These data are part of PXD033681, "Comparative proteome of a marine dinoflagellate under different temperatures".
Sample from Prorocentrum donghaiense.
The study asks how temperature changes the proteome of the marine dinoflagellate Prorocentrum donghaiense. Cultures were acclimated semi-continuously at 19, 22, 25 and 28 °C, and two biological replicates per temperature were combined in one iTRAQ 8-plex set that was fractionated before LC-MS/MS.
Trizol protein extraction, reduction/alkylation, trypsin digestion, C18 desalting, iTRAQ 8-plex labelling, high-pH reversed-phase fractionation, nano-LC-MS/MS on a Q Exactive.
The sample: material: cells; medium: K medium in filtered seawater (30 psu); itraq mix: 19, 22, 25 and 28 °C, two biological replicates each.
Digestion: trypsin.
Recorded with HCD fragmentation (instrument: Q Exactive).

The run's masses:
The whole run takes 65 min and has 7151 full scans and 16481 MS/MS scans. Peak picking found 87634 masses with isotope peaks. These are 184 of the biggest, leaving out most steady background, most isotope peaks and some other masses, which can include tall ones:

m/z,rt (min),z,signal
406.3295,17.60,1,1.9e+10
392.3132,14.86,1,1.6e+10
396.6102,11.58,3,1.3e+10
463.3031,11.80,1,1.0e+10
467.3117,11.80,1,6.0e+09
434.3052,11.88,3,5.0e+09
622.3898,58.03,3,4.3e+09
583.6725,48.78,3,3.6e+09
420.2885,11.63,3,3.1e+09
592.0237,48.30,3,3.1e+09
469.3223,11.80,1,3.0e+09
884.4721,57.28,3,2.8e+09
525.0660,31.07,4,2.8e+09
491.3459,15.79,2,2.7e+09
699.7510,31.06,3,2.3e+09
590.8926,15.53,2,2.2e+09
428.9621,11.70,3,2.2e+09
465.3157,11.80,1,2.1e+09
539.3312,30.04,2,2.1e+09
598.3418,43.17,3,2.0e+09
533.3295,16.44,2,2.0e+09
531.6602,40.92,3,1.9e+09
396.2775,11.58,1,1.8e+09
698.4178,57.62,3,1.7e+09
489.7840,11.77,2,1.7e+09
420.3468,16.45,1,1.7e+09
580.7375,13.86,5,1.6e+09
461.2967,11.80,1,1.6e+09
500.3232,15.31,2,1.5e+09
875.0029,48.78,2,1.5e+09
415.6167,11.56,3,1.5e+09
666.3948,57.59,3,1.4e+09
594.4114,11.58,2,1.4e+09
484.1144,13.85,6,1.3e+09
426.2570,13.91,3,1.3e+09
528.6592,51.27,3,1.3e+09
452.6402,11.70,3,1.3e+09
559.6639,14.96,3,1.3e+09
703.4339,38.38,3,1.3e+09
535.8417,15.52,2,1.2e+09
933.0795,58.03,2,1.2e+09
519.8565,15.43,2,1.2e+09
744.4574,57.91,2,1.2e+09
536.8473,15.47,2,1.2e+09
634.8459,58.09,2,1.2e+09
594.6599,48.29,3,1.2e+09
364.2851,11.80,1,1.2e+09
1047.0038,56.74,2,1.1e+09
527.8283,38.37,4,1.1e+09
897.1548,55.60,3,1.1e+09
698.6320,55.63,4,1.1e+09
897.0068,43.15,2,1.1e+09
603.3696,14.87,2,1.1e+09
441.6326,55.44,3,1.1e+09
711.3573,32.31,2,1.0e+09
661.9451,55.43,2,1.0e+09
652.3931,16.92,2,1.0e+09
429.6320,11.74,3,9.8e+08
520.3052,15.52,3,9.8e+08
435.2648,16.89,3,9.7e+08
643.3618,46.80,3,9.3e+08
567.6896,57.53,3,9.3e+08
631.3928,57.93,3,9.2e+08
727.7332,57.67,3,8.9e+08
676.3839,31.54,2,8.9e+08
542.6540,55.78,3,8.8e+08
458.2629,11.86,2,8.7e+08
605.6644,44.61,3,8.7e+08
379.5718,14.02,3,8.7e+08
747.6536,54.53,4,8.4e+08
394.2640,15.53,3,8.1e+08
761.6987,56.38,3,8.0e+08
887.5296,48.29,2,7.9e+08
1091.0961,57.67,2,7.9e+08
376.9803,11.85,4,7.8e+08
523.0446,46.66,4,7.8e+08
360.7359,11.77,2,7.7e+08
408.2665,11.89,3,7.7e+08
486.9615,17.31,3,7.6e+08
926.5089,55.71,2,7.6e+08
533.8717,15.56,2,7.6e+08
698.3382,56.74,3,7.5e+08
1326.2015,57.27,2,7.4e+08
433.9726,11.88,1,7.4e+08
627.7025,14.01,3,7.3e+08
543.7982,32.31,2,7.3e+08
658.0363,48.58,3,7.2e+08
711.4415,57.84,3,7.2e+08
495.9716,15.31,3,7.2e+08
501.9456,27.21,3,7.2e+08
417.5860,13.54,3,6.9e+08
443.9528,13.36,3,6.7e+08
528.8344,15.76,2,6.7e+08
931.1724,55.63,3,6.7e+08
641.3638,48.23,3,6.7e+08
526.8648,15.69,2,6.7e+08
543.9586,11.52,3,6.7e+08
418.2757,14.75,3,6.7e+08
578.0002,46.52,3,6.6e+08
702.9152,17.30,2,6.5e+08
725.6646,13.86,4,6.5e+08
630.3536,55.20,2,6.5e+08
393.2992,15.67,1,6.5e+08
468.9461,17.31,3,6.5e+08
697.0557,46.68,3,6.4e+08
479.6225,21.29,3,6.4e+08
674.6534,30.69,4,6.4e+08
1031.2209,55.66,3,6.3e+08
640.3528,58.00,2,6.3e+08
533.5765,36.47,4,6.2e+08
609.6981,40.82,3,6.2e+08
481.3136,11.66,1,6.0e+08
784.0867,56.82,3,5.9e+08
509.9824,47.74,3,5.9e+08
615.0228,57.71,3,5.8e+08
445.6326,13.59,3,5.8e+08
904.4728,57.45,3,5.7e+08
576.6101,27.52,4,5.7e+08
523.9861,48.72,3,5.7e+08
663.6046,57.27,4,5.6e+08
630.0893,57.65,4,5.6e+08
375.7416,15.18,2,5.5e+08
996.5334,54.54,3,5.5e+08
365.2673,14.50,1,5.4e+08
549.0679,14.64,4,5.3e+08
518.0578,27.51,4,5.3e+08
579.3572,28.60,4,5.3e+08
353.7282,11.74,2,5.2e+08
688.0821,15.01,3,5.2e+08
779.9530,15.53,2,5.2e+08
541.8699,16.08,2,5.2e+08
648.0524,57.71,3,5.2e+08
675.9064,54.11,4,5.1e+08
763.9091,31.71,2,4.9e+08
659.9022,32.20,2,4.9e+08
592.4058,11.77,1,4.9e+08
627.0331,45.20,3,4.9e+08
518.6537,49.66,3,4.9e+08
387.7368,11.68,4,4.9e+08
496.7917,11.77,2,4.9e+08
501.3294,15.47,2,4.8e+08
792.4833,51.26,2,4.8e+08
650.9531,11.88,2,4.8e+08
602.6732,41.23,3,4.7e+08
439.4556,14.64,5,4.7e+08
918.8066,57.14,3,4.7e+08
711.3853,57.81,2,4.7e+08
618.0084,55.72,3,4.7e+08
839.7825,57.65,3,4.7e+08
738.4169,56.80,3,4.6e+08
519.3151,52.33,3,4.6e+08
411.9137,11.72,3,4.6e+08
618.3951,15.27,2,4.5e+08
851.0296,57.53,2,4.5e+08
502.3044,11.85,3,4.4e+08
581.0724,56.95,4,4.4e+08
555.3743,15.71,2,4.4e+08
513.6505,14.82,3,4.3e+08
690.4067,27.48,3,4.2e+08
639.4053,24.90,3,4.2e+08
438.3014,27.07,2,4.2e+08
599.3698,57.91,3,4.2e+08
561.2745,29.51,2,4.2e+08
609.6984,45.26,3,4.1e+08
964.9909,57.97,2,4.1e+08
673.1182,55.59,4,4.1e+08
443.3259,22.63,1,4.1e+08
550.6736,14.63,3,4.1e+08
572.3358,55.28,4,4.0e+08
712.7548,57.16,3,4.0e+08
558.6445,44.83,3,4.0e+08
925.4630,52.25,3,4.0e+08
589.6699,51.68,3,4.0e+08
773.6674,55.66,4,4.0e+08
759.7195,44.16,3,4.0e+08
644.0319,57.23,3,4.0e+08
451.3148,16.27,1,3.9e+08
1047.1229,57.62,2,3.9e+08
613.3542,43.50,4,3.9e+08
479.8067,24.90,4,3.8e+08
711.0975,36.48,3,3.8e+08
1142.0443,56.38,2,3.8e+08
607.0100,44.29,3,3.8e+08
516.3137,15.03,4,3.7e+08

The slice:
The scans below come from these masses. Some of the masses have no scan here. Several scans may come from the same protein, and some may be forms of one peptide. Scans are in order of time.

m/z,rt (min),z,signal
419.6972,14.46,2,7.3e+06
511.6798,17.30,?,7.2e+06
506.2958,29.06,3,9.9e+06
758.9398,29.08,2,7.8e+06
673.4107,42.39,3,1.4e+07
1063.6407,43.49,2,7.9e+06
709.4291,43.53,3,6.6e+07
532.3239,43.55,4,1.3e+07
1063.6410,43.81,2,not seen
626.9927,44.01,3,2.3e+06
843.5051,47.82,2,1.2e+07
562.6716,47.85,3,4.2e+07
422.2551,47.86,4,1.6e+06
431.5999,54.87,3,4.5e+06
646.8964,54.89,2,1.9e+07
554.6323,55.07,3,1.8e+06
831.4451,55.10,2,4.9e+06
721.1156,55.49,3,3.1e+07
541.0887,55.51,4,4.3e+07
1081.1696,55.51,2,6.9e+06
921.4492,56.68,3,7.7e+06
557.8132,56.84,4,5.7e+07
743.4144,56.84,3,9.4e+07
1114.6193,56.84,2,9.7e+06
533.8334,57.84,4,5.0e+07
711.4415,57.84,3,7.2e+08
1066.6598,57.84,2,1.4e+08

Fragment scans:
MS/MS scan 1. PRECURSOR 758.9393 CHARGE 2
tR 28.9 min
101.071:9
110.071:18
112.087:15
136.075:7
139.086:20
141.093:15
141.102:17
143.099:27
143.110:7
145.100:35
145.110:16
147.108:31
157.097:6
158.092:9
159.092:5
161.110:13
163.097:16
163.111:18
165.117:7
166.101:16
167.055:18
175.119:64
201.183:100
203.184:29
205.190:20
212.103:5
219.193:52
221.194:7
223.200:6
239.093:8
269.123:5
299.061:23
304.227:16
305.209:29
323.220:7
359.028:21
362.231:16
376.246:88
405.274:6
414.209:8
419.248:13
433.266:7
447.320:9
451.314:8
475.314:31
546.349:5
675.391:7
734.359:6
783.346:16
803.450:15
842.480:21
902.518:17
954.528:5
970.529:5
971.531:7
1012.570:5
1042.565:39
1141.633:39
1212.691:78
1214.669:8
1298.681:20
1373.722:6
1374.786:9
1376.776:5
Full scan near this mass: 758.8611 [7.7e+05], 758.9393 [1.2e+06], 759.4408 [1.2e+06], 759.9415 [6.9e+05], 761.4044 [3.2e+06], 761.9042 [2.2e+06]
Explained peaks: 101.07 = imm. Q | 112.09 = imm. R-NH3 | 158.09 = y1-NH3 | 175.12 = y1 | 305.21 = whole tag | 376.25 = b1 | 414.21 = y3-NH3 | 447.32 = a2 | 475.31 = b2 | 546.35 = b3 | 675.39 = b4 | 803.45 = b5 | 842.48 = y7 | 902.52 = b6 | 971.53 = y8 | 1042.57 = y9 | 1141.63 = y10
ID: (+304.21)-AVAEQVLAQQR, probability 0.99
Source protein: Uncharacterized protein (PCOR1329_LOCUS25247, A0ABN9S288, Prorocentrum cordatum)

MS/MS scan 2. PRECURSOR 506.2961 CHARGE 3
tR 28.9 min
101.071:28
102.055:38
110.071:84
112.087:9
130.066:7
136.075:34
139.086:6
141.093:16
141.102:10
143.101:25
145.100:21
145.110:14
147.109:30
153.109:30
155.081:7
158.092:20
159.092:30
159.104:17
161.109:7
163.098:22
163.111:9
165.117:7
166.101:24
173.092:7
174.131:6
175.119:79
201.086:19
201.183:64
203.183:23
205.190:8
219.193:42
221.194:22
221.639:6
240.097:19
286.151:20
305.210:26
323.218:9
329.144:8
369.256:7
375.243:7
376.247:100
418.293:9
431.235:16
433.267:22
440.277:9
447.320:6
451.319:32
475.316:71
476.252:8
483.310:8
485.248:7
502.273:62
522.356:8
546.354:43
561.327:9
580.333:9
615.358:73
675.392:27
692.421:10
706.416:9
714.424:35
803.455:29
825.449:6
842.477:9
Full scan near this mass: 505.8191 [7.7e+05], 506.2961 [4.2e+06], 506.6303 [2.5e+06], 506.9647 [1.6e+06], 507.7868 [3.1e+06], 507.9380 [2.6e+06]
Same neutral mass as scan 1, in a different charge state and at about the same time. The peaks in common include that scan's b1, b2, b3, b4, b5, y1 and y7.
Explained peaks: 101.07 = imm. Q | 102.06 = imm. E | 112.09 = imm. R-NH3 | 158.09 = y1-NH3 | 173.09 = internal AE-CO | 175.12 = y1 | 201.09 = internal AE | 286.15 = y2-NH3 | 305.21 = whole tag | 329.14 = internal AEQ | 376.25 = b1 | 431.24 = y3 | 447.32 = a2 | 475.32 = b2 | 485.25 = y4-NH3 | 502.27 = y4 | 546.35 = b3 | 615.36 = y5 | 675.39 = b4 | 714.42 = y6 | 803.46 = b5 | 825.45 = y7-NH3 | 842.48 = y7
ID: (+304.21)-AVAEQVLAQQR, probability 0.99
Source protein: Uncharacterized protein (PCOR1329_LOCUS25247, A0ABN9S288, Prorocentrum cordatum)

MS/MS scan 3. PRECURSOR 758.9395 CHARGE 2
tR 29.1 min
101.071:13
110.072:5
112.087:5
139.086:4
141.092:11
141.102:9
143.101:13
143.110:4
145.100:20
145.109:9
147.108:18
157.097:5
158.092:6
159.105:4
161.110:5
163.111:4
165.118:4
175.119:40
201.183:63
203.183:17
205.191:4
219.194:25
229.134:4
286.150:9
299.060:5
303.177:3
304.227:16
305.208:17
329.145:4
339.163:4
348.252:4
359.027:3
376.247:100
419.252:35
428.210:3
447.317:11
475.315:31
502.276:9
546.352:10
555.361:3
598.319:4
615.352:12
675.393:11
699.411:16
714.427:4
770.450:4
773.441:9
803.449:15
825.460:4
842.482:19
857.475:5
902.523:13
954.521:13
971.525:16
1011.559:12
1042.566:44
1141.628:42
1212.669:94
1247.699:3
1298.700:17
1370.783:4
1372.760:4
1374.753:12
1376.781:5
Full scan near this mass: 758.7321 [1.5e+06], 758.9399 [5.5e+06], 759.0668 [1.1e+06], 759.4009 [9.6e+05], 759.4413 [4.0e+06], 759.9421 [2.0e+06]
Same precursor as scan 1 and at about the same time. The peaks in common include scan 1's b4, b5, b6, y1, y7, y8, y9 and y10.
Explained peaks: 101.07 = imm. Q | 112.09 = imm. R-NH3 | 158.09 = y1-NH3 | 175.12 = y1 | 286.15 = y2-NH3 | 303.18 = y2 | 329.15 = internal AEQ | 348.25 = a1 | 376.25 = b1 | 428.21 = internal VAEQ | 447.32 = a2 | 475.32 = b2 | 502.28 = y4 | 546.35 = b3 | 598.32 = y5-NH3 | 615.35 = y5 | 675.39 = b4 | 714.43 = y6 | 803.45 = b5 | 825.46 = y7-NH3 | 842.48 = y7 | 902.52 = b6 | 971.53 = y8 | 1042.57 = y9 | 1141.63 = y10
ID: (+304.21)-AVAEQVLAQQR, probability 0.99
Source protein: Uncharacterized protein (PCOR1329_LOCUS25247, A0ABN9S288, Prorocentrum cordatum)

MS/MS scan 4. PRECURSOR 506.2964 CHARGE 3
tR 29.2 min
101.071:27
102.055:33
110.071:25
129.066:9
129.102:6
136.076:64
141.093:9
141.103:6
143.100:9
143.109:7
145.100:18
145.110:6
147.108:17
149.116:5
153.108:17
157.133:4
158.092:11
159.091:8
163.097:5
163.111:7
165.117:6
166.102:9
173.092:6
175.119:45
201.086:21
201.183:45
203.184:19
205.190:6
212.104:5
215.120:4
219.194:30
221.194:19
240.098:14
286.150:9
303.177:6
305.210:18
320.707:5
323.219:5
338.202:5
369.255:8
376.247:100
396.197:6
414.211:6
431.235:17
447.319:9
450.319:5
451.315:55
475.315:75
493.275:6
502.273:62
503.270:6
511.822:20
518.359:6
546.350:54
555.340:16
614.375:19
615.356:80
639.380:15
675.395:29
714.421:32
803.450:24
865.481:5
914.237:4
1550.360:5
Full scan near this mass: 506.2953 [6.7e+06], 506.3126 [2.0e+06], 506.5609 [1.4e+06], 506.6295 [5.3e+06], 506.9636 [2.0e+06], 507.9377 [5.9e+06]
The same precursor as scan 2 and at about the same time. The peaks in common include that scan's b3, b4, b5, y1, y3, y4, y5 and y6.
Explained peaks: 101.07 = imm. Q | 102.06 = imm. E | 158.09 = y1-NH3 | 173.09 = internal AE-CO | 175.12 = y1 | 201.09 = internal AE | 286.15 = y2-NH3 | 303.18 = y2 | 305.21 = whole tag | 376.25 = b1 | 414.21 = y3-NH3 | 431.24 = y3 | 447.32 = a2 | 475.32 = b2 | 502.27 = y4 | 518.36 = a3 | 546.35 = b3 | 615.36 = y5 | 675.40 = b4 | 714.42 = y6 | 803.45 = b5
ID: (+304.21)-AVAEQVLAQQR, probability 0.99
Source protein: Uncharacterized protein (PCOR1329_LOCUS25247, A0ABN9S288, Prorocentrum cordatum)

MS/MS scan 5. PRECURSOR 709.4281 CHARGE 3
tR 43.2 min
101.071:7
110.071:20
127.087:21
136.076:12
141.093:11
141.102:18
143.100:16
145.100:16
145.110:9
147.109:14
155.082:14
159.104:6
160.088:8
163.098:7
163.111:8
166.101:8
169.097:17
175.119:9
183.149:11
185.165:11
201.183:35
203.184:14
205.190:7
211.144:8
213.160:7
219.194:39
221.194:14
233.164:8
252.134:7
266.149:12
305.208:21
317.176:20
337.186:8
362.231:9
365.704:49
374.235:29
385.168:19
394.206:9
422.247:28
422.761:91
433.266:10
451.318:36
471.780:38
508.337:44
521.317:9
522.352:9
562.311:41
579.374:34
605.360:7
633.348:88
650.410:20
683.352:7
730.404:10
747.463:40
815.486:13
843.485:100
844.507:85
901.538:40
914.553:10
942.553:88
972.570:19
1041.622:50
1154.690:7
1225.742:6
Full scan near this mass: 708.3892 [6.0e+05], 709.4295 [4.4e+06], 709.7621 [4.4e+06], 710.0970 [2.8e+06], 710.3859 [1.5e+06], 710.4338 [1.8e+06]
Explained peaks: 127.09 = internal GP-CO | 141.10 = internal AP-CO | 155.08 = internal GP | 169.10 = internal AP | 183.15 = internal PL-CO | 185.17 = internal LV-CO | 211.14 = internal PL | 213.16 = internal LV | 252.13 = internal GPP | 266.15 = internal PPA | 305.21 = whole tag | 337.19 = internal PPAA | 362.23 = b1 | 374.24 = y5++ | 394.21 = internal PPAAG | 422.76 = y6++ | 433.27 = b2 | 451.32 = y1 | 508.34 = y2 | 562.31 = b3 | 579.37 = y3 | 633.35 = b4 | 650.41 = y4 | 730.40 = b5 | 747.46 = y5 | 815.49 = a6 | 843.49 = b6 | 844.51 = y6 | 901.54 = y7 | 914.55 = a7 | 942.55 = b7 | 972.57 = y8 | 1041.62 = b8 | 1225.74 = b10
ID: (+304.21)-GAEAPLVVIAGPPAAGK(+304.21), probability 0.99
Source protein: UBC core domain-containing protein (PCOR1329_LOCUS61413, A0ABN9VYG2, Prorocentrum cordatum)

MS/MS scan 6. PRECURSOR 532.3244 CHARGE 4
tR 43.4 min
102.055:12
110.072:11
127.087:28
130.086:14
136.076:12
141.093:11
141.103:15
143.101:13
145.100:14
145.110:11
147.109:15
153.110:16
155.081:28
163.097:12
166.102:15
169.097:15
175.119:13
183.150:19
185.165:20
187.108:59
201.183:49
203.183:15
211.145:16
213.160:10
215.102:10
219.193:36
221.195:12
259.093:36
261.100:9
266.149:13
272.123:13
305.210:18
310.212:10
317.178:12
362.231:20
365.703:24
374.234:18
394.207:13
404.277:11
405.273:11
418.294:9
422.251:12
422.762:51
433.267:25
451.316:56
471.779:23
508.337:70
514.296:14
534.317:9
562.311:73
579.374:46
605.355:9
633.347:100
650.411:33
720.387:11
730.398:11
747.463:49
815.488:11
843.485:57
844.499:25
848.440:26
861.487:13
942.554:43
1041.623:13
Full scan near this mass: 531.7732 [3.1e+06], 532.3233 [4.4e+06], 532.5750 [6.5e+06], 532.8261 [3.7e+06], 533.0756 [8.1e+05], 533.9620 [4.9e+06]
Same neutral mass as scan 5, in a different charge state and at about the same time. The peaks in common include scan 5's b8, y1, y2, y3, y4, y5, y5++ and y6++.
Explained peaks: 102.06 = imm. E | 127.09 = internal GP-CO | 141.10 = internal AP-CO | 155.08 = internal GP | 169.10 = internal AP | 183.15 = internal PL-CO | 185.17 = internal LV-CO | 211.15 = internal PL | 213.16 = internal LV | 266.15 = internal PPA | 272.12 = internal AEA | 305.21 = whole tag | 310.21 = internal PLV | 362.23 = b1 | 374.23 = y5++ | 394.21 = internal PPAAG | 405.27 = a2 | 422.76 = y6++ | 433.27 = b2 | 451.32 = y1 | 508.34 = y2 | 534.32 = a3 | 562.31 = b3 | 579.37 = y3 | 605.36 = a4 | 633.35 = b4 | 650.41 = y4 | 730.40 = b5 | 747.46 = y5 | 815.49 = a6 | 843.49 = b6 | 942.55 = b7 | 1041.62 = b8
ID: (+304.21)-GAEAPLVVIAGPPAAGK(+304.21), probability 0.99
Source protein: UBC core domain-containing protein (PCOR1329_LOCUS61413, A0ABN9VYG2, Prorocentrum cordatum)

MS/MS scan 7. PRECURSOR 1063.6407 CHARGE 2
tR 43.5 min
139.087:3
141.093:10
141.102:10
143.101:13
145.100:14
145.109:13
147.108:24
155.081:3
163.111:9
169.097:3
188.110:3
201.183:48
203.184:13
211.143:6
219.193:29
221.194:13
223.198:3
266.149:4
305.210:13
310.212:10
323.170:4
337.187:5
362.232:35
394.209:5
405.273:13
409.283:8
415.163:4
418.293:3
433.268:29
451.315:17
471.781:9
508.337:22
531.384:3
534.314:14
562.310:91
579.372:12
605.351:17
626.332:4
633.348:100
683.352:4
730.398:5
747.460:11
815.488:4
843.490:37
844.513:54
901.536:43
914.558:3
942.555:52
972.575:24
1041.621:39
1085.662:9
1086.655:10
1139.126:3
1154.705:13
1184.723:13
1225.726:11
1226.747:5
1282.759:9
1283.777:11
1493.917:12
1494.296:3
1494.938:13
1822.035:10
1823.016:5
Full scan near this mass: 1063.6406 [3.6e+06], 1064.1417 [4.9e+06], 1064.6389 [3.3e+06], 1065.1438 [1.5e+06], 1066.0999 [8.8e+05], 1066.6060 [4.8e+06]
The same neutral mass as scan 6, in a different charge state and at about the same time. Shared peaks include scan 6's b5, b6, b7, b8, y1, y2, y3 and y5.
Explained peaks: 141.10 = internal AP-CO | 155.08 = internal GP | 169.10 = internal AP | 211.14 = internal PL | 266.15 = internal PPA | 305.21 = whole tag | 310.21 = internal PLV | 323.17 = internal AGPP | 337.19 = internal PPAA | 362.23 = b1 | 394.21 = internal PPAAG | 405.27 = a2 | 433.27 = b2 | 451.32 = y1 | 508.34 = y2 | 534.31 = a3 | 562.31 = b3 | 579.37 = y3 | 605.35 = a4 | 633.35 = b4 | 730.40 = b5 | 747.46 = y5 | 815.49 = a6 | 843.49 = b6 | 844.51 = y6 | 901.54 = y7 | 914.56 = a7 | 942.56 = b7 | 972.58 = y8 | 1041.62 = b8 | 1085.66 = y9 | 1154.71 = b9 | 1184.72 = y10 | 1225.73 = b10 | 1282.76 = b11 | 1283.78 = y11 | 1493.92 = y13
ID: (+304.21)-GAEAPLVVIAGPPAAGK(+304.21), probability 0.99
Source protein: UBC core domain-containing protein (PCOR1329_LOCUS61413, A0ABN9VYG2, Prorocentrum cordatum)

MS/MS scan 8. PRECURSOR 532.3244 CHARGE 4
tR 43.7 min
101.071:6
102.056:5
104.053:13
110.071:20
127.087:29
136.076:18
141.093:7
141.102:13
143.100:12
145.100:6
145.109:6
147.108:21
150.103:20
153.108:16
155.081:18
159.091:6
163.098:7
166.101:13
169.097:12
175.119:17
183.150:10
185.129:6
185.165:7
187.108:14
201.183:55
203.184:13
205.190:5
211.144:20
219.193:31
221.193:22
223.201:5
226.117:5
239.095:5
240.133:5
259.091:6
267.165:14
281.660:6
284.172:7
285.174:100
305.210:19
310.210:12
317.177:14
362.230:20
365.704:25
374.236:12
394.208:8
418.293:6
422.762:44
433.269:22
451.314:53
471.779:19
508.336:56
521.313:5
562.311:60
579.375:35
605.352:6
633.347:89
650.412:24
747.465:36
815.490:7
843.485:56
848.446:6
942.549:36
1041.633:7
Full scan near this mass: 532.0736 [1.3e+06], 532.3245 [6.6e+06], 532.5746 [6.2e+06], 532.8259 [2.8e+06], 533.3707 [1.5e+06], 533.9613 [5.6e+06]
The same precursor as scan 6 and at about the same time. The peaks in common include that scan's b8, y1, y2, y3, y4, y5, y5++ and y6++.
Explained peaks: 102.06 = imm. E | 127.09 = internal GP-CO | 141.10 = internal AP-CO | 155.08 = internal GP | 169.10 = internal AP | 183.15 = internal PL-CO | 185.13 = internal IA | 211.14 = internal PL | 226.12 = internal AGP | 240.13 = internal PAA | 305.21 = whole tag | 310.21 = internal PLV | 362.23 = b1 | 374.24 = y5++ | 394.21 = internal PPAAG | 422.76 = y6++ | 433.27 = b2 | 451.31 = y1 | 508.34 = y2 | 562.31 = b3 | 579.38 = y3 | 605.35 = a4 | 633.35 = b4 | 650.41 = y4 | 747.47 = y5 | 815.49 = a6 | 843.49 = b6 | 942.55 = b7 | 1041.63 = b8
ID: (+304.21)-GAEAPLVVIAGPPAAGK(+304.21), probability 0.99
Source protein: UBC core domain-containing protein (PCOR1329_LOCUS61413, A0ABN9VYG2, Prorocentrum cordatum)

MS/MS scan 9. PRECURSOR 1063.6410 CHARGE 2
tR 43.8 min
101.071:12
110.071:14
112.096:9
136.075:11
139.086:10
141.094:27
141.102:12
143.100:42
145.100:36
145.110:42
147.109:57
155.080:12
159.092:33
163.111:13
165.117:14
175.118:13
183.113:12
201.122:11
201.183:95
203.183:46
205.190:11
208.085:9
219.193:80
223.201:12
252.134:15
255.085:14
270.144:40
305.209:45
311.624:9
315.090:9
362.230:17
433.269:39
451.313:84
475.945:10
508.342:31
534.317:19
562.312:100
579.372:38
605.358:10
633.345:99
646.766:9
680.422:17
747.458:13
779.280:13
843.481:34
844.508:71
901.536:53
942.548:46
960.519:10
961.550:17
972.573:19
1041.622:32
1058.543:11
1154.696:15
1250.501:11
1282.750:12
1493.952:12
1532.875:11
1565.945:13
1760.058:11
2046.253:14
The same precursor as scan 7 and at about the same time. Shared peaks include scan 7's b11, y1, y2, y3, y5, y6, y7 and y8.
Explained peaks: 155.08 = internal GP | 252.13 = internal GPP | 305.21 = whole tag | 362.23 = b1 | 433.27 = b2 | 451.31 = y1 | 508.34 = y2 | 534.32 = a3 | 562.31 = b3 | 579.37 = y3 | 633.35 = b4 | 747.46 = y5 | 843.48 = b6 | 844.51 = y6 | 901.54 = y7 | 942.55 = b7 | 972.57 = y8 | 1041.62 = b8 | 1154.70 = b9 | 1282.75 = b11 | 1493.95 = y13
ID: (+304.21)-GAEAPLVVIAGPPAAGK(+304.21), probability 0.99
Source protein: UBC core domain-containing protein (PCOR1329_LOCUS61413, A0ABN9VYG2, Prorocentrum cordatum)

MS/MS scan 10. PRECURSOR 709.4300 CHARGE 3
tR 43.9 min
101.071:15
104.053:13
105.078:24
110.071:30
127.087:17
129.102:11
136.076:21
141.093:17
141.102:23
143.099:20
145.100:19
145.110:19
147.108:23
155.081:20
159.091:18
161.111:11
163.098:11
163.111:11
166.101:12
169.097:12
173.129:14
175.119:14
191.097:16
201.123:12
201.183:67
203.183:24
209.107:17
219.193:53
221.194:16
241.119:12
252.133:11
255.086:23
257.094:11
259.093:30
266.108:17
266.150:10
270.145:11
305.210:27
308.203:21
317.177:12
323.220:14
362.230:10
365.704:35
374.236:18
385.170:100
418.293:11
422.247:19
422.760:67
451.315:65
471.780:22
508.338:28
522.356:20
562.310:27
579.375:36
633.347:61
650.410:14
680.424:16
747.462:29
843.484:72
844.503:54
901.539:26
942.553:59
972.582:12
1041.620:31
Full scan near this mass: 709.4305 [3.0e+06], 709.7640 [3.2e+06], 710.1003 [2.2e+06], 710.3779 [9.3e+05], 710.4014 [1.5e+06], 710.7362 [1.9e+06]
Same neutral mass as scan 6, in a different charge state and at about the same time. The peaks in common include scan 6's b8, y1, y2, y3, y4, y5, y5++ and y6++.
Explained peaks: 252.13 = internal GPP | 266.15 = internal PPA | 305.21 = whole tag | 362.23 = b1 | 374.24 = y5++ | 422.76 = y6++ | 451.32 = y1 | 508.34 = y2 | 562.31 = b3 | 579.38 = y3 | 633.35 = b4 | 650.41 = y4 | 747.46 = y5 | 843.48 = b6 | 901.54 = y7 | 942.55 = b7 | 972.58 = y8 | 1041.62 = b8
ID: (+304.21)-GAEAPLVVIAGPPAAGK(+304.21), probability 0.99
Source protein: UBC core domain-containing protein (PCOR1329_LOCUS61413, A0ABN9VYG2, Prorocentrum cordatum)

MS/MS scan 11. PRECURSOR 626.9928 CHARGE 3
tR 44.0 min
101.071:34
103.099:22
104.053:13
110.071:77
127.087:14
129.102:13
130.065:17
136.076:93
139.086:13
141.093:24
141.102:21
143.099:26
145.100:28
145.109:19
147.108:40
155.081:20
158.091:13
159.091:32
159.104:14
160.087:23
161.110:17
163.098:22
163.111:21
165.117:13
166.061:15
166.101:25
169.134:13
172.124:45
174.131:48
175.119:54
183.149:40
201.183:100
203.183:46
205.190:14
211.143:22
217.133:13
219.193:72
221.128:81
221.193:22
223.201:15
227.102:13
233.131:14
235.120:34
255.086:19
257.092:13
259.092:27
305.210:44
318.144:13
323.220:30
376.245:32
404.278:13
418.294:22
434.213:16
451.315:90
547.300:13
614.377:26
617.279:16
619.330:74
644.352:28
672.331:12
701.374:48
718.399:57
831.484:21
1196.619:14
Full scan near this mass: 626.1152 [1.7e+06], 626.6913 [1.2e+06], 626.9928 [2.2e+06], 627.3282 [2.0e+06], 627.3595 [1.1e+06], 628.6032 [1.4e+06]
Explained peaks: 110.07 = imm. H | 158.09 = y1-NH3 | 175.12 = y1 | 221.13 = a2 | 318.14 = b3-H2O | 434.21 = y3 | 547.30 = y4 | 644.35 = y5 | 701.37 = y6 | 1196.62 = y13
ID: TFSIPHGGGGPGLGPIC(+57.02)VR, probability 0.90
Source protein: Glycine cleavage system P protein (PCOR1329_LOCUS24874, A0ABN9S0G3, Prorocentrum cordatum)

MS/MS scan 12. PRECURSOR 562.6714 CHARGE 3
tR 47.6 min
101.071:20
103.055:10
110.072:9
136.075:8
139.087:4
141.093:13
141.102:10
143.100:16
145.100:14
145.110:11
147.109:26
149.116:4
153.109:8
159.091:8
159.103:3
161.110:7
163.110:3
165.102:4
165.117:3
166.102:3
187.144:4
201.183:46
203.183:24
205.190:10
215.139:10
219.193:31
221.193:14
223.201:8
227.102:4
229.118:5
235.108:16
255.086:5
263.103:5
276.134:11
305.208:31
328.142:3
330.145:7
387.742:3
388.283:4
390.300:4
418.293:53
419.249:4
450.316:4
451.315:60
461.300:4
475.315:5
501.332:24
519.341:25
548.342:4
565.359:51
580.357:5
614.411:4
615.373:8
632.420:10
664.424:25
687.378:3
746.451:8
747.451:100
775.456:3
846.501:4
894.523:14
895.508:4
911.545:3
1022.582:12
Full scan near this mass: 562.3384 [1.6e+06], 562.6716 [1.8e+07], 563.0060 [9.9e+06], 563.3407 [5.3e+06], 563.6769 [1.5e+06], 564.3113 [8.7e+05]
Explained peaks: 101.07 = imm. Q | 187.14 = internal TL-CO | 215.14 = internal TL | 229.12 = internal LD | 235.11 = internal DF-CO | 263.10 = internal DF | 276.13 = internal FQ | 305.21 = whole tag | 390.30 = a1 | 418.29 = b1 | 451.32 = y1 | 501.33 = b2-H2O | 519.34 = b2 | 565.36 = y2 | 614.41 = b3-H2O | 632.42 = b3 | 664.42 = y3 | 747.45 = b4 | 775.46 = y4-NH3 | 894.52 = b5 | 1022.58 = b6
ID: (+304.21)-LTLDFQVNK(+304.21), probability 0.99
Source protein: 40S ribosomal protein S17 (PCOR1329_LOCUS47465, A0ABN9UD53, Prorocentrum cordatum)

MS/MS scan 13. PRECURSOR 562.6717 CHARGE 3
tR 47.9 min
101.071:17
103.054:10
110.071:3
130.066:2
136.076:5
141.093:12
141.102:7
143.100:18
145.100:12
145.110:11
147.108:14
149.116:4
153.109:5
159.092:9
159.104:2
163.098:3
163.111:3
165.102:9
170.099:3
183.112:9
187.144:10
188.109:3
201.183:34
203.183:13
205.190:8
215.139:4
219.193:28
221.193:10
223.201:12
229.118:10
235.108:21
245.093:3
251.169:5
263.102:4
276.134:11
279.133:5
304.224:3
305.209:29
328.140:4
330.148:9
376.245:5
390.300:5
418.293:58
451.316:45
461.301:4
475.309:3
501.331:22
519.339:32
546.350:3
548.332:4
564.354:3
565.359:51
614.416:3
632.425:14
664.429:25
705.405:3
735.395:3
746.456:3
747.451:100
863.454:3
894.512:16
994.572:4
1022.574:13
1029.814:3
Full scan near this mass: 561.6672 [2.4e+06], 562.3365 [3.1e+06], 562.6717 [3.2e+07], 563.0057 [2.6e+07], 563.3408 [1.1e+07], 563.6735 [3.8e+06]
Same precursor as scan 12 and at about the same time. The peaks in common include scan 12's b2, b3, b4, b5, b6, y1, y2 and y3.
Explained peaks: 101.07 = imm. Q | 187.14 = internal TL-CO | 215.14 = internal TL | 229.12 = internal LD | 235.11 = internal DF-CO | 263.10 = internal DF | 276.13 = internal FQ | 305.21 = whole tag | 390.30 = a1 | 418.29 = b1 | 451.32 = y1 | 501.33 = b2-H2O | 519.34 = b2 | 548.33 = y2-NH3 | 565.36 = y2 | 614.42 = b3-H2O | 632.43 = b3 | 664.43 = y3 | 747.45 = b4 | 894.51 = b5 | 1022.57 = b6
ID: (+304.21)-LTLDFQVNK(+304.21), probability 0.99
Source protein: 40S ribosomal protein S17 (PCOR1329_LOCUS47465, A0ABN9UD53, Prorocentrum cordatum)

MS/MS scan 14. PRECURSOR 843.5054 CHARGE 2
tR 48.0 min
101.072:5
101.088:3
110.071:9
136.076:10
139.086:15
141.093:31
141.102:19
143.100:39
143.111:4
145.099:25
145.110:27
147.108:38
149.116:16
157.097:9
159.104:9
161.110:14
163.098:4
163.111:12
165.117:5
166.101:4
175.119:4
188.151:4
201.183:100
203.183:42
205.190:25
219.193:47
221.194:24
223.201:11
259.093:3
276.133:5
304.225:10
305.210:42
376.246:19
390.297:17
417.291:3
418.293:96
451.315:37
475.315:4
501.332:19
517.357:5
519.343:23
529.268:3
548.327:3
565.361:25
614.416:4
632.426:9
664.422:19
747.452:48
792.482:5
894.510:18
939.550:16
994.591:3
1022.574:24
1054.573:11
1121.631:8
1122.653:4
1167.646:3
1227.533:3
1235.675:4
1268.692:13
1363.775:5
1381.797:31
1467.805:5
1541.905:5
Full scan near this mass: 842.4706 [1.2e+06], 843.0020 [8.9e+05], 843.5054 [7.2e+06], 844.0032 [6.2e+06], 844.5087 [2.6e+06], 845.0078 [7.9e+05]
Same neutral mass as scan 13, at another charge and at about the same time. Shared peaks include that scan's b2, b3, b4, b5, b6, y1, y2 and y3.
Explained peaks: 101.07 = imm. Q | 305.21 = whole tag | 390.30 = a1 | 418.29 = b1 | 451.32 = y1 | 501.33 = b2-H2O | 519.34 = b2 | 548.33 = y2-NH3 | 565.36 = y2 | 614.42 = b3-H2O | 632.43 = b3 | 664.42 = y3 | 747.45 = b4 | 792.48 = y4 | 894.51 = b5 | 939.55 = y5 | 1022.57 = b6 | 1054.57 = y6 | 1121.63 = b7 | 1167.65 = y7 | 1235.68 = b8 | 1268.69 = y8
ID: (+304.21)-LTLDFQVNK(+304.21), probability 0.99
Source protein: 40S ribosomal protein S17 (PCOR1329_LOCUS47465, A0ABN9UD53, Prorocentrum cordatum)

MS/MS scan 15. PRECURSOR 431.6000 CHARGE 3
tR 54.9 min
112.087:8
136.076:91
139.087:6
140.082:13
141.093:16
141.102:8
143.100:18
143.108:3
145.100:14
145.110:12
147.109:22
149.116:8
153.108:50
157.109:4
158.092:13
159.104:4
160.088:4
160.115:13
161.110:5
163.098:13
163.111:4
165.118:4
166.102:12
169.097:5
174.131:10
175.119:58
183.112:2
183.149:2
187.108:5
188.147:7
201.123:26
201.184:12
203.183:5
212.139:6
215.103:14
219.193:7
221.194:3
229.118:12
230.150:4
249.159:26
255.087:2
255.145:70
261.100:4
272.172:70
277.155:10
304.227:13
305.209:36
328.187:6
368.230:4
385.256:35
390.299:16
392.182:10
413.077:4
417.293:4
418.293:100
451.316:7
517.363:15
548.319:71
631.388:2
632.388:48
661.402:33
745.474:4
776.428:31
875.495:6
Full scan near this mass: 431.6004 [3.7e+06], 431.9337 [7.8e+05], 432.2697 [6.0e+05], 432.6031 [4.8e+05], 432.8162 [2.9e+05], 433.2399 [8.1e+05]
Explained peaks: 112.09 = imm. R-NH3 | 136.08 = imm. Y | 157.11 = y1-H2O | 158.09 = y1-NH3 | 175.12 = y1 | 187.11 = internal VD-CO | 201.12 = internal DL-CO | 215.10 = internal VD | 229.12 = internal DL | 249.16 = internal LY-CO | 255.15 = y2-NH3 | 272.17 = y2 | 277.16 = internal LY | 305.21 = whole tag | 328.19 = internal VDL | 368.23 = y3-NH3 | 385.26 = y3 | 390.30 = a1 | 392.18 = internal DLY | 418.29 = b1 | 517.36 = b2 | 548.32 = y4 | 632.39 = b3 | 661.40 = y5 | 745.47 = b4 | 776.43 = y6 | 875.50 = y7
ID: (+304.21)-IVDLYIPR, probability 0.99
Source protein: 40S ribosomal protein S21 (PCOR1329_LOCUS7195, A0ABN9Q2L2, Prorocentrum cordatum)

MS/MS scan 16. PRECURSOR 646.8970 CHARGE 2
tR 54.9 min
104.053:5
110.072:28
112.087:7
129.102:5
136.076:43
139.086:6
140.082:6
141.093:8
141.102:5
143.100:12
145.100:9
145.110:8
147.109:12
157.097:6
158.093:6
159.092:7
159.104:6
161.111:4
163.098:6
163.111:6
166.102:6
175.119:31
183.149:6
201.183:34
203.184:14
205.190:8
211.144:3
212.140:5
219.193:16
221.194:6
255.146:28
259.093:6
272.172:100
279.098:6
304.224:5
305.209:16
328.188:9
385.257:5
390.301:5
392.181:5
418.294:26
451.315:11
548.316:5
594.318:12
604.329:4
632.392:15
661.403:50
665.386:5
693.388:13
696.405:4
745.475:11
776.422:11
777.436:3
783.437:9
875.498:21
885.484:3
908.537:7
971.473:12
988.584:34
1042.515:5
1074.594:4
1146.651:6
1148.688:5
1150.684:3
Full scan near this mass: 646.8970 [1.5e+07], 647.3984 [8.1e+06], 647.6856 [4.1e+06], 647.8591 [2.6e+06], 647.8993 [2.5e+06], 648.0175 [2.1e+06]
The same neutral mass as scan 15, at another charge and at about the same time. Shared peaks include scan 15's b4, y1, y2, y3, y4, y5, y6 and y7.
Explained peaks: 112.09 = imm. R-NH3 | 136.08 = imm. Y | 158.09 = y1-NH3 | 175.12 = y1 | 183.15 = internal IP-CO | 211.14 = internal IP | 255.15 = y2-NH3 | 272.17 = y2 | 328.19 = internal VDL | 385.26 = y3 | 390.30 = a1 | 392.18 = internal DLY | 418.29 = b1 | 548.32 = y4 | 632.39 = b3 | 661.40 = y5 | 745.48 = b4 | 776.42 = y6 | 875.50 = y7 | 908.54 = b5
ID: (+304.21)-IVDLYIPR, probability 0.99
Source protein: 40S ribosomal protein S21 (PCOR1329_LOCUS7195, A0ABN9Q2L2, Prorocentrum cordatum)

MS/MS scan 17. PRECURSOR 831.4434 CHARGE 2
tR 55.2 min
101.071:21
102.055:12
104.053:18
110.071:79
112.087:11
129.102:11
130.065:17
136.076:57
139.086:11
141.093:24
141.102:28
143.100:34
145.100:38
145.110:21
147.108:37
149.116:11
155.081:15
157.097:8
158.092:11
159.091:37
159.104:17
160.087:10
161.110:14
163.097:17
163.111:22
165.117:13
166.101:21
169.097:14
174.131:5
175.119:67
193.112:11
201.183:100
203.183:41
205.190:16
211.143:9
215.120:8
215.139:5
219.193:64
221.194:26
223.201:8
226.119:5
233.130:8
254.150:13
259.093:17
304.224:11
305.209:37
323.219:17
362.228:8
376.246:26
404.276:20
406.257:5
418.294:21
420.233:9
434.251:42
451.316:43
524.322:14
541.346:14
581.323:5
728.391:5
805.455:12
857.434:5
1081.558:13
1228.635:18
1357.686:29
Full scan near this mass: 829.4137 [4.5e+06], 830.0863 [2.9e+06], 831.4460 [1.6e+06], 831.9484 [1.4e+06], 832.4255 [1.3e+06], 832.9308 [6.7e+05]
Explained peaks: 102.06 = imm. E | 112.09 = imm. R-NH3 | 136.08 = imm. Y | 158.09 = y1-NH3 | 175.12 = y1 | 406.26 = a1 | 434.25 = b1 | 524.32 = y5-NH3 | 541.35 = y5 | 581.32 = b2 | 728.39 = b3 | 805.46 = y7 | 857.43 = b4 | 1081.56 = y9 | 1228.64 = y10
ID: (+304.21)-EFFEYTPGVLR, probability 0.99
Source protein: FAD/NAD(P)-binding domain-containing protein (PCOR1329_LOCUS43370, A0ABN9TXZ2, Prorocentrum cordatum)

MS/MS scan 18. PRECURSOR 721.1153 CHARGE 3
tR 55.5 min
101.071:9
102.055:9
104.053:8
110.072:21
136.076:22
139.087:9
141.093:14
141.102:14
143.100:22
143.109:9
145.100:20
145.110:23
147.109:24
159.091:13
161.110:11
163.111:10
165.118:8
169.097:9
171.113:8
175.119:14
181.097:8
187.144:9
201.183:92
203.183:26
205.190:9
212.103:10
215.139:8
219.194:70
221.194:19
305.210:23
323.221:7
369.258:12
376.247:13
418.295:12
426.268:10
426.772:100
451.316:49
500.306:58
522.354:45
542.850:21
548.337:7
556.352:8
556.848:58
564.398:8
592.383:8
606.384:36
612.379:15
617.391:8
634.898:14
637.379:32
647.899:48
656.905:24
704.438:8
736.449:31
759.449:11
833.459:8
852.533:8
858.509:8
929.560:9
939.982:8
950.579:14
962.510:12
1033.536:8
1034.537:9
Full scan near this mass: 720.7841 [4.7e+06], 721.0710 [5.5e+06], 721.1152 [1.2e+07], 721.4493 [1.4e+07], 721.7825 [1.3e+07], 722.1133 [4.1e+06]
Explained peaks: 187.14 = internal TI-CO | 215.14 = internal TI | 305.21 = whole tag | 369.26 = b1++ | 426.77 = b2++ | 451.32 = y1 | 500.31 = b3++ | 522.35 = y2 | 548.34 = b4-NH3++ | 556.85 = b4++ | 606.38 = b5++ | 637.38 = y3 | 647.90 = b6-H2O++ | 656.91 = b6++ | 704.44 = b7-H2O++ | 736.45 = y4 | 852.53 = b2 | 950.58 = y6
ID: (+304.21)-K(+304.21)DFLVTIVDAK(+304.21), probability 0.99
Source protein: FAD/NAD(P)-binding domain-containing protein (PCOR1329_LOCUS43370, A0ABN9TXZ2, Prorocentrum cordatum)

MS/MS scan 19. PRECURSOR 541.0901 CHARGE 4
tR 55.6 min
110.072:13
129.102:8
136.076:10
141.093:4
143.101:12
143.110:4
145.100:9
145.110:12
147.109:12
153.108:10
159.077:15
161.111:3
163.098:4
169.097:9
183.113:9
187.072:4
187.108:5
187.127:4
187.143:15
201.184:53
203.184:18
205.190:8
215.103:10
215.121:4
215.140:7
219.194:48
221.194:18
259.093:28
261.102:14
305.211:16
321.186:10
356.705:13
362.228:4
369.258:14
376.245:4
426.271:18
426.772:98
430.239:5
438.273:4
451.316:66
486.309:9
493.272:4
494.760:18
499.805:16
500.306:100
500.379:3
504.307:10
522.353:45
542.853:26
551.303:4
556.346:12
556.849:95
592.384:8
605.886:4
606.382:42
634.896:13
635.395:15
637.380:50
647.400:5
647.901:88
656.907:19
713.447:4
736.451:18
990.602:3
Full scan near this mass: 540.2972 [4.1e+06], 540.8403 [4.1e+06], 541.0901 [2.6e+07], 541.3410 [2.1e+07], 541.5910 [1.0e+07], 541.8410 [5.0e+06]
The same neutral mass as scan 18, at another charge and at about the same time. Shared peaks include that scan's b3++, b4++, b5++, b6++, y1, y2, y3 and y4.
Explained peaks: 159.08 = internal DA-CO | 187.07 = internal DA | 187.11 = internal VD-CO | 187.14 = internal TI-CO | 215.10 = internal VD | 215.14 = internal TI | 305.21 = whole tag | 369.26 = b1++ | 426.77 = b2++ | 451.32 = y1 | 500.31 = b3++ | 522.35 = y2 | 556.85 = b4++ | 606.38 = b5++ | 637.38 = y3 | 647.90 = b6-H2O++ | 656.91 = b6++ | 713.45 = b7++ | 736.45 = y4
ID: (+304.21)-K(+304.21)DFLVTIVDAK(+304.21), probability 0.99
Source protein: FAD/NAD(P)-binding domain-containing protein (PCOR1329_LOCUS43370, A0ABN9TXZ2, Prorocentrum cordatum)

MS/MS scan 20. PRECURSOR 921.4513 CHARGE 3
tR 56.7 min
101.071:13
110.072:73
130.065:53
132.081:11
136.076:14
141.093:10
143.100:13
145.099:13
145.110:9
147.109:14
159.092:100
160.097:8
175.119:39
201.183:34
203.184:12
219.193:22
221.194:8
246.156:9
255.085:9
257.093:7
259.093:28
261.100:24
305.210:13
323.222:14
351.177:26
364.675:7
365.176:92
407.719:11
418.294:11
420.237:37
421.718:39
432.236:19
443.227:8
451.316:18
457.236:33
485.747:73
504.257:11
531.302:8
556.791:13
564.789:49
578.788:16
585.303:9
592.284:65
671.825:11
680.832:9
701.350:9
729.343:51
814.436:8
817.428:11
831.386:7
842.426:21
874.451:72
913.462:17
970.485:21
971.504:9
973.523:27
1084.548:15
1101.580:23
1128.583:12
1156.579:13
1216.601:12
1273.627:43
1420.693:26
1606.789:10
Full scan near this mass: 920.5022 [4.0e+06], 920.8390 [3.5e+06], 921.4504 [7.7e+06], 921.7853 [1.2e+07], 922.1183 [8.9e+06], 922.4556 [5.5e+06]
Explained peaks: 101.07 = imm. Q | 110.07 = imm. H | 159.09 = imm. W | 160.10 = imm. W isotope | 175.12 = y1 | 246.16 = y2 | 305.21 = whole tag | 365.18 = b4++ | 420.24 = b1 | 421.72 = b5++ | 432.24 = y3 | 457.24 = b6++ | 485.75 = b7++ | 531.30 = y4 | 578.79 = b8++ | 592.28 = b3 | 671.83 = b9++ | 701.35 = a4 | 729.34 = b4 | 814.44 = a5 | 817.43 = y7 | 831.39 = b12++ | 842.43 = b5 | 874.45 = y8 | 913.46 = b6 | 970.49 = b7 | 973.52 = y9 | 1084.55 = y10-NH3 | 1101.58 = y10 | 1156.58 = b8 | 1216.60 = y11 | 1273.63 = y12 | 1420.69 = y13 | 1606.79 = y14
ID: (+304.21)-DGDHLAGWWFGDQVGGTQVWAR, probability 0.99
Source protein: Subtilisin (PCOR1329_LOCUS10391, A0ABN9QE55, Prorocentrum cordatum)

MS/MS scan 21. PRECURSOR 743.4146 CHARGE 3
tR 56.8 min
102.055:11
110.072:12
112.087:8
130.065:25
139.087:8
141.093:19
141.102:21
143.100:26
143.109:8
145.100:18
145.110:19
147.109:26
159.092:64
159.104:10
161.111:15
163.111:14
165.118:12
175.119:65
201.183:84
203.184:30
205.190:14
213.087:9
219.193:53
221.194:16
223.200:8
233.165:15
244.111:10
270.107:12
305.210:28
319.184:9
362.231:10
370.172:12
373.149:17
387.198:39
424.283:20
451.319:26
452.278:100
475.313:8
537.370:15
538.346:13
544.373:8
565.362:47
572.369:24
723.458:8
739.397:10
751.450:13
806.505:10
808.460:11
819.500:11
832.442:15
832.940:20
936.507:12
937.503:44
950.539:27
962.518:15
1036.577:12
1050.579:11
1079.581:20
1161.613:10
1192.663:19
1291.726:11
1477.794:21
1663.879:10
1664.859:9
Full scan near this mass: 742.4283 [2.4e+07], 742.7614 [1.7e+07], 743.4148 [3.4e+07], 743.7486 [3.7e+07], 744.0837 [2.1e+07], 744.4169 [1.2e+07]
Explained peaks: 102.06 = imm. E | 112.09 = imm. R-NH3 | 159.09 = imm. W | 175.12 = y1 | 213.09 = internal PD | 305.21 = whole tag | 370.17 = y3-NH3 | 373.15 = internal WGE | 387.20 = y3 | 424.28 = a1 | 452.28 = b1 | 537.37 = a2 | 565.36 = b2 | 723.46 = a3 | 739.40 = y10++ | 751.45 = b3 | 808.46 = b4 | 819.50 = y4 | 832.44 = y11++ | 832.94 = y11++ isotope | 937.50 = b5 | 950.54 = y5 | 1036.58 = b6 | 1079.58 = y6 | 1192.66 = y7 | 1291.73 = y8 | 1477.79 = y10 | 1663.88 = y11
ID: (+304.21)-FIWGEVLEMK(+304.21)PDR, probability 0.99
Source protein: FAD/NAD(P)-binding domain-containing protein (PCOR1329_LOCUS43370, A0ABN9TXZ2, Prorocentrum cordatum)

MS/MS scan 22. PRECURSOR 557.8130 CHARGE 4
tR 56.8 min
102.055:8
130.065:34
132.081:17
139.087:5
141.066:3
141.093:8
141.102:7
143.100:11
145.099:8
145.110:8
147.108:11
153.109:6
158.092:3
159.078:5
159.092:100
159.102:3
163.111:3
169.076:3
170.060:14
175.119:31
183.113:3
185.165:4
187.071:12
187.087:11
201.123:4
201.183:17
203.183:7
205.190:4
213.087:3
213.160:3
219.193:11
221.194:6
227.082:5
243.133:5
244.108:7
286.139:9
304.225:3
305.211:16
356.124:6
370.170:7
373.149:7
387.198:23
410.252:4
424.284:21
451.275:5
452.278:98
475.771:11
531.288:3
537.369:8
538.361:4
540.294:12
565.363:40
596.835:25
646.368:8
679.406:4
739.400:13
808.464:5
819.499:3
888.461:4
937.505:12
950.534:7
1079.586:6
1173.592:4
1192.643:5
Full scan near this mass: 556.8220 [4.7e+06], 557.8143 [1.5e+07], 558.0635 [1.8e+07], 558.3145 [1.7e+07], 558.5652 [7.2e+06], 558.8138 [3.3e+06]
The same neutral mass as scan 21, at another charge and at about the same time. Shared peaks include that scan's b4, b5, y1, y3, y4, y5, y6 and y10++.
Explained peaks: 102.06 = imm. E | 158.09 = y1-NH3 | 159.09 = imm. W | 175.12 = y1 | 185.17 = internal VL-CO | 187.07 = internal GE | 213.09 = internal PD | 213.16 = internal VL | 243.13 = internal LE | 244.11 = internal WG | 286.14 = internal GEV | 305.21 = whole tag | 370.17 = y3-NH3 | 373.15 = internal WGE | 387.20 = y3 | 410.25 = y4++ | 424.28 = a1 | 452.28 = b1 | 475.77 = y5++ | 531.29 = y6-H2O++ | 537.37 = a2 | 540.29 = y6++ | 565.36 = b2 | 596.84 = y7++ | 646.37 = y8++ | 739.40 = y10++ | 808.46 = b4 | 819.50 = y4 | 937.51 = b5 | 950.53 = y5 | 1079.59 = y6
ID: (+304.21)-FIWGEVLEMK(+304.21)PDR, probability 0.99
Source protein: FAD/NAD(P)-binding domain-containing protein (PCOR1329_LOCUS43370, A0ABN9TXZ2, Prorocentrum cordatum)

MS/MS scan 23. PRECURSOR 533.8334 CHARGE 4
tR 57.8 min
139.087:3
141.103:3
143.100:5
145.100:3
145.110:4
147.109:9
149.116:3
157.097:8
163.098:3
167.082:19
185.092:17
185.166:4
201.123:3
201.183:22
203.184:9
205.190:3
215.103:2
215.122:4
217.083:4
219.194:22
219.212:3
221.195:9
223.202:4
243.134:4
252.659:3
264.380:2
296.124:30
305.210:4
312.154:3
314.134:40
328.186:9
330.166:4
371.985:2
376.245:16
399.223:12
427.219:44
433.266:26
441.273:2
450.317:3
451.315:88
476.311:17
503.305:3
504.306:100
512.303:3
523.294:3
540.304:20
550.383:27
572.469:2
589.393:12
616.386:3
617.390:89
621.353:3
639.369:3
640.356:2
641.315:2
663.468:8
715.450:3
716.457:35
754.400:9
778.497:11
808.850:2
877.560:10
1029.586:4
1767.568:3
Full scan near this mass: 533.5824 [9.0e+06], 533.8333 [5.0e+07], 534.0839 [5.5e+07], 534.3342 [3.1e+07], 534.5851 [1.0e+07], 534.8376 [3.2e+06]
Explained peaks: 157.10 = internal PS-CO | 167.08 = internal PS-H2O | 185.09 = internal PS | 215.10 = internal VD | 217.08 = internal SE | 243.13 = internal EL | 296.12 = internal PSE-H2O | 305.21 = whole tag | 312.15 = internal SEL-H2O | 314.13 = internal PSE | 328.19 = internal IVD | 330.17 = internal SEL | 376.25 = b1 | 427.22 = internal PSEL | 433.27 = b2 | 451.32 = y1 | 476.31 = a3 | 504.31 = b3 | 540.30 = internal PSELI | 550.38 = y2 | 589.39 = a4 | 617.39 = b4 | 639.37 = internal PSELIV | 663.47 = y3 | 716.46 = b5 | 778.50 = y4 | 877.56 = y5 | 1029.59 = b8
ID: (+304.21)-AGALVPSELIVDLVK(+304.21), probability 0.99
Source protein: UBC core domain-containing protein (PCOR1329_LOCUS61413, A0ABN9VYG2, Prorocentrum cordatum)

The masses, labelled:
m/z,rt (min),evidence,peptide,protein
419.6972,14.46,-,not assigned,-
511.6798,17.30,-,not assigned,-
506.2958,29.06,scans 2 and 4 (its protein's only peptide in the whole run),(+304.21)-AVAEQVLAQQR,Uncharacterized protein (A0ABN9S288) (rests on one peptide)
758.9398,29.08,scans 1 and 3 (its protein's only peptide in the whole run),(+304.21)-AVAEQVLAQQR,Uncharacterized protein (A0ABN9S288) (rests on one peptide)
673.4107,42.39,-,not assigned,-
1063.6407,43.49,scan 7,(+304.21)-GAEAPLVVIAGPPAAGK(+304.21),UBC core domain-containing protein (A0ABN9VYG2)
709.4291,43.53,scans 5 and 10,(+304.21)-GAEAPLVVIAGPPAAGK(+304.21),UBC core domain-containing protein (A0ABN9VYG2)
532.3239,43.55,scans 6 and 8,(+304.21)-GAEAPLVVIAGPPAAGK(+304.21),UBC core domain-containing protein (A0ABN9VYG2)
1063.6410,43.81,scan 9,(+304.21)-GAEAPLVVIAGPPAAGK(+304.21),UBC core domain-containing protein (A0ABN9VYG2)
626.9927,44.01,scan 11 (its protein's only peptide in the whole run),TFSIPHGGGGPGLGPIC(+57.02)VR,Glycine cleavage system P protein (A0ABN9S0G3) (rests on one peptide)
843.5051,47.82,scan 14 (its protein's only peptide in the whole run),(+304.21)-LTLDFQVNK(+304.21),40S ribosomal protein S17 (A0ABN9UD53) (rests on one peptide)
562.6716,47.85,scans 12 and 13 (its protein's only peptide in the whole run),(+304.21)-LTLDFQVNK(+304.21),40S ribosomal protein S17 (A0ABN9UD53) (rests on one peptide)
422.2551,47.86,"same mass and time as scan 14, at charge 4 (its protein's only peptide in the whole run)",(+304.21)-LTLDFQVNK(+304.21),40S ribosomal protein S17 (A0ABN9UD53) (rests on one peptide)
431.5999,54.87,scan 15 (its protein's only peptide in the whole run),(+304.21)-IVDLYIPR,40S ribosomal protein S21 (A0ABN9Q2L2) (rests on one peptide)
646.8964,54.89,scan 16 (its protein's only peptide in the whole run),(+304.21)-IVDLYIPR,40S ribosomal protein S21 (A0ABN9Q2L2) (rests on one peptide)
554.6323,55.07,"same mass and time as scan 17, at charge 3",(+304.21)-EFFEYTPGVLR,FAD/NAD(P)-binding domain-containing protein (A0ABN9TXZ2)
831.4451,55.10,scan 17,(+304.21)-EFFEYTPGVLR,FAD/NAD(P)-binding domain-containing protein (A0ABN9TXZ2)
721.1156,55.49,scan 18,(+304.21)-K(+304.21)DFLVTIVDAK(+304.21),FAD/NAD(P)-binding domain-containing protein (A0ABN9TXZ2)
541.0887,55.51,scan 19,(+304.21)-K(+304.21)DFLVTIVDAK(+304.21),FAD/NAD(P)-binding domain-containing protein (A0ABN9TXZ2)
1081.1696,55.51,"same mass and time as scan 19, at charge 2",(+304.21)-K(+304.21)DFLVTIVDAK(+304.21),FAD/NAD(P)-binding domain-containing protein (A0ABN9TXZ2)
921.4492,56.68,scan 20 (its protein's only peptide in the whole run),(+304.21)-DGDHLAGWWFGDQVGGTQVWAR,Subtilisin (A0ABN9QE55) (rests on one peptide)
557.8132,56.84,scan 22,(+304.21)-FIWGEVLEMK(+304.21)PDR,FAD/NAD(P)-binding domain-containing protein (A0ABN9TXZ2)
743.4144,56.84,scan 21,(+304.21)-FIWGEVLEMK(+304.21)PDR,FAD/NAD(P)-binding domain-containing protein (A0ABN9TXZ2)
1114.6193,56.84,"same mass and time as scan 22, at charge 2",(+304.21)-FIWGEVLEMK(+304.21)PDR,FAD/NAD(P)-binding domain-containing protein (A0ABN9TXZ2)
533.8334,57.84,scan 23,(+304.21)-AGALVPSELIVDLVK(+304.21),UBC core domain-containing protein (A0ABN9VYG2)
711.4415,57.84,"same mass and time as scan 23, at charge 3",(+304.21)-AGALVPSELIVDLVK(+304.21),UBC core domain-containing protein (A0ABN9VYG2)
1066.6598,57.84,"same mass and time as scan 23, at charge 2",(+304.21)-AGALVPSELIVDLVK(+304.21),UBC core domain-containing protein (A0ABN9VYG2)

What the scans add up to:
- Scans 5, 6, 7, 8, 9, 10 and 23: 2 peptides of UBC core domain-containing protein (PCOR1329_LOCUS61413, A0ABN9VYG2, Prorocentrum cordatum). These scans cover residues 349-365 and 407-421 of its 1033 residues.
- Scans 17, 18, 19, 21 and 22: 3 peptides of FAD/NAD(P)-binding domain-containing protein (PCOR1329_LOCUS43370, A0ABN9TXZ2, Prorocentrum cordatum). These scans cover residues 51-72 and 99-111 of its 582 residues.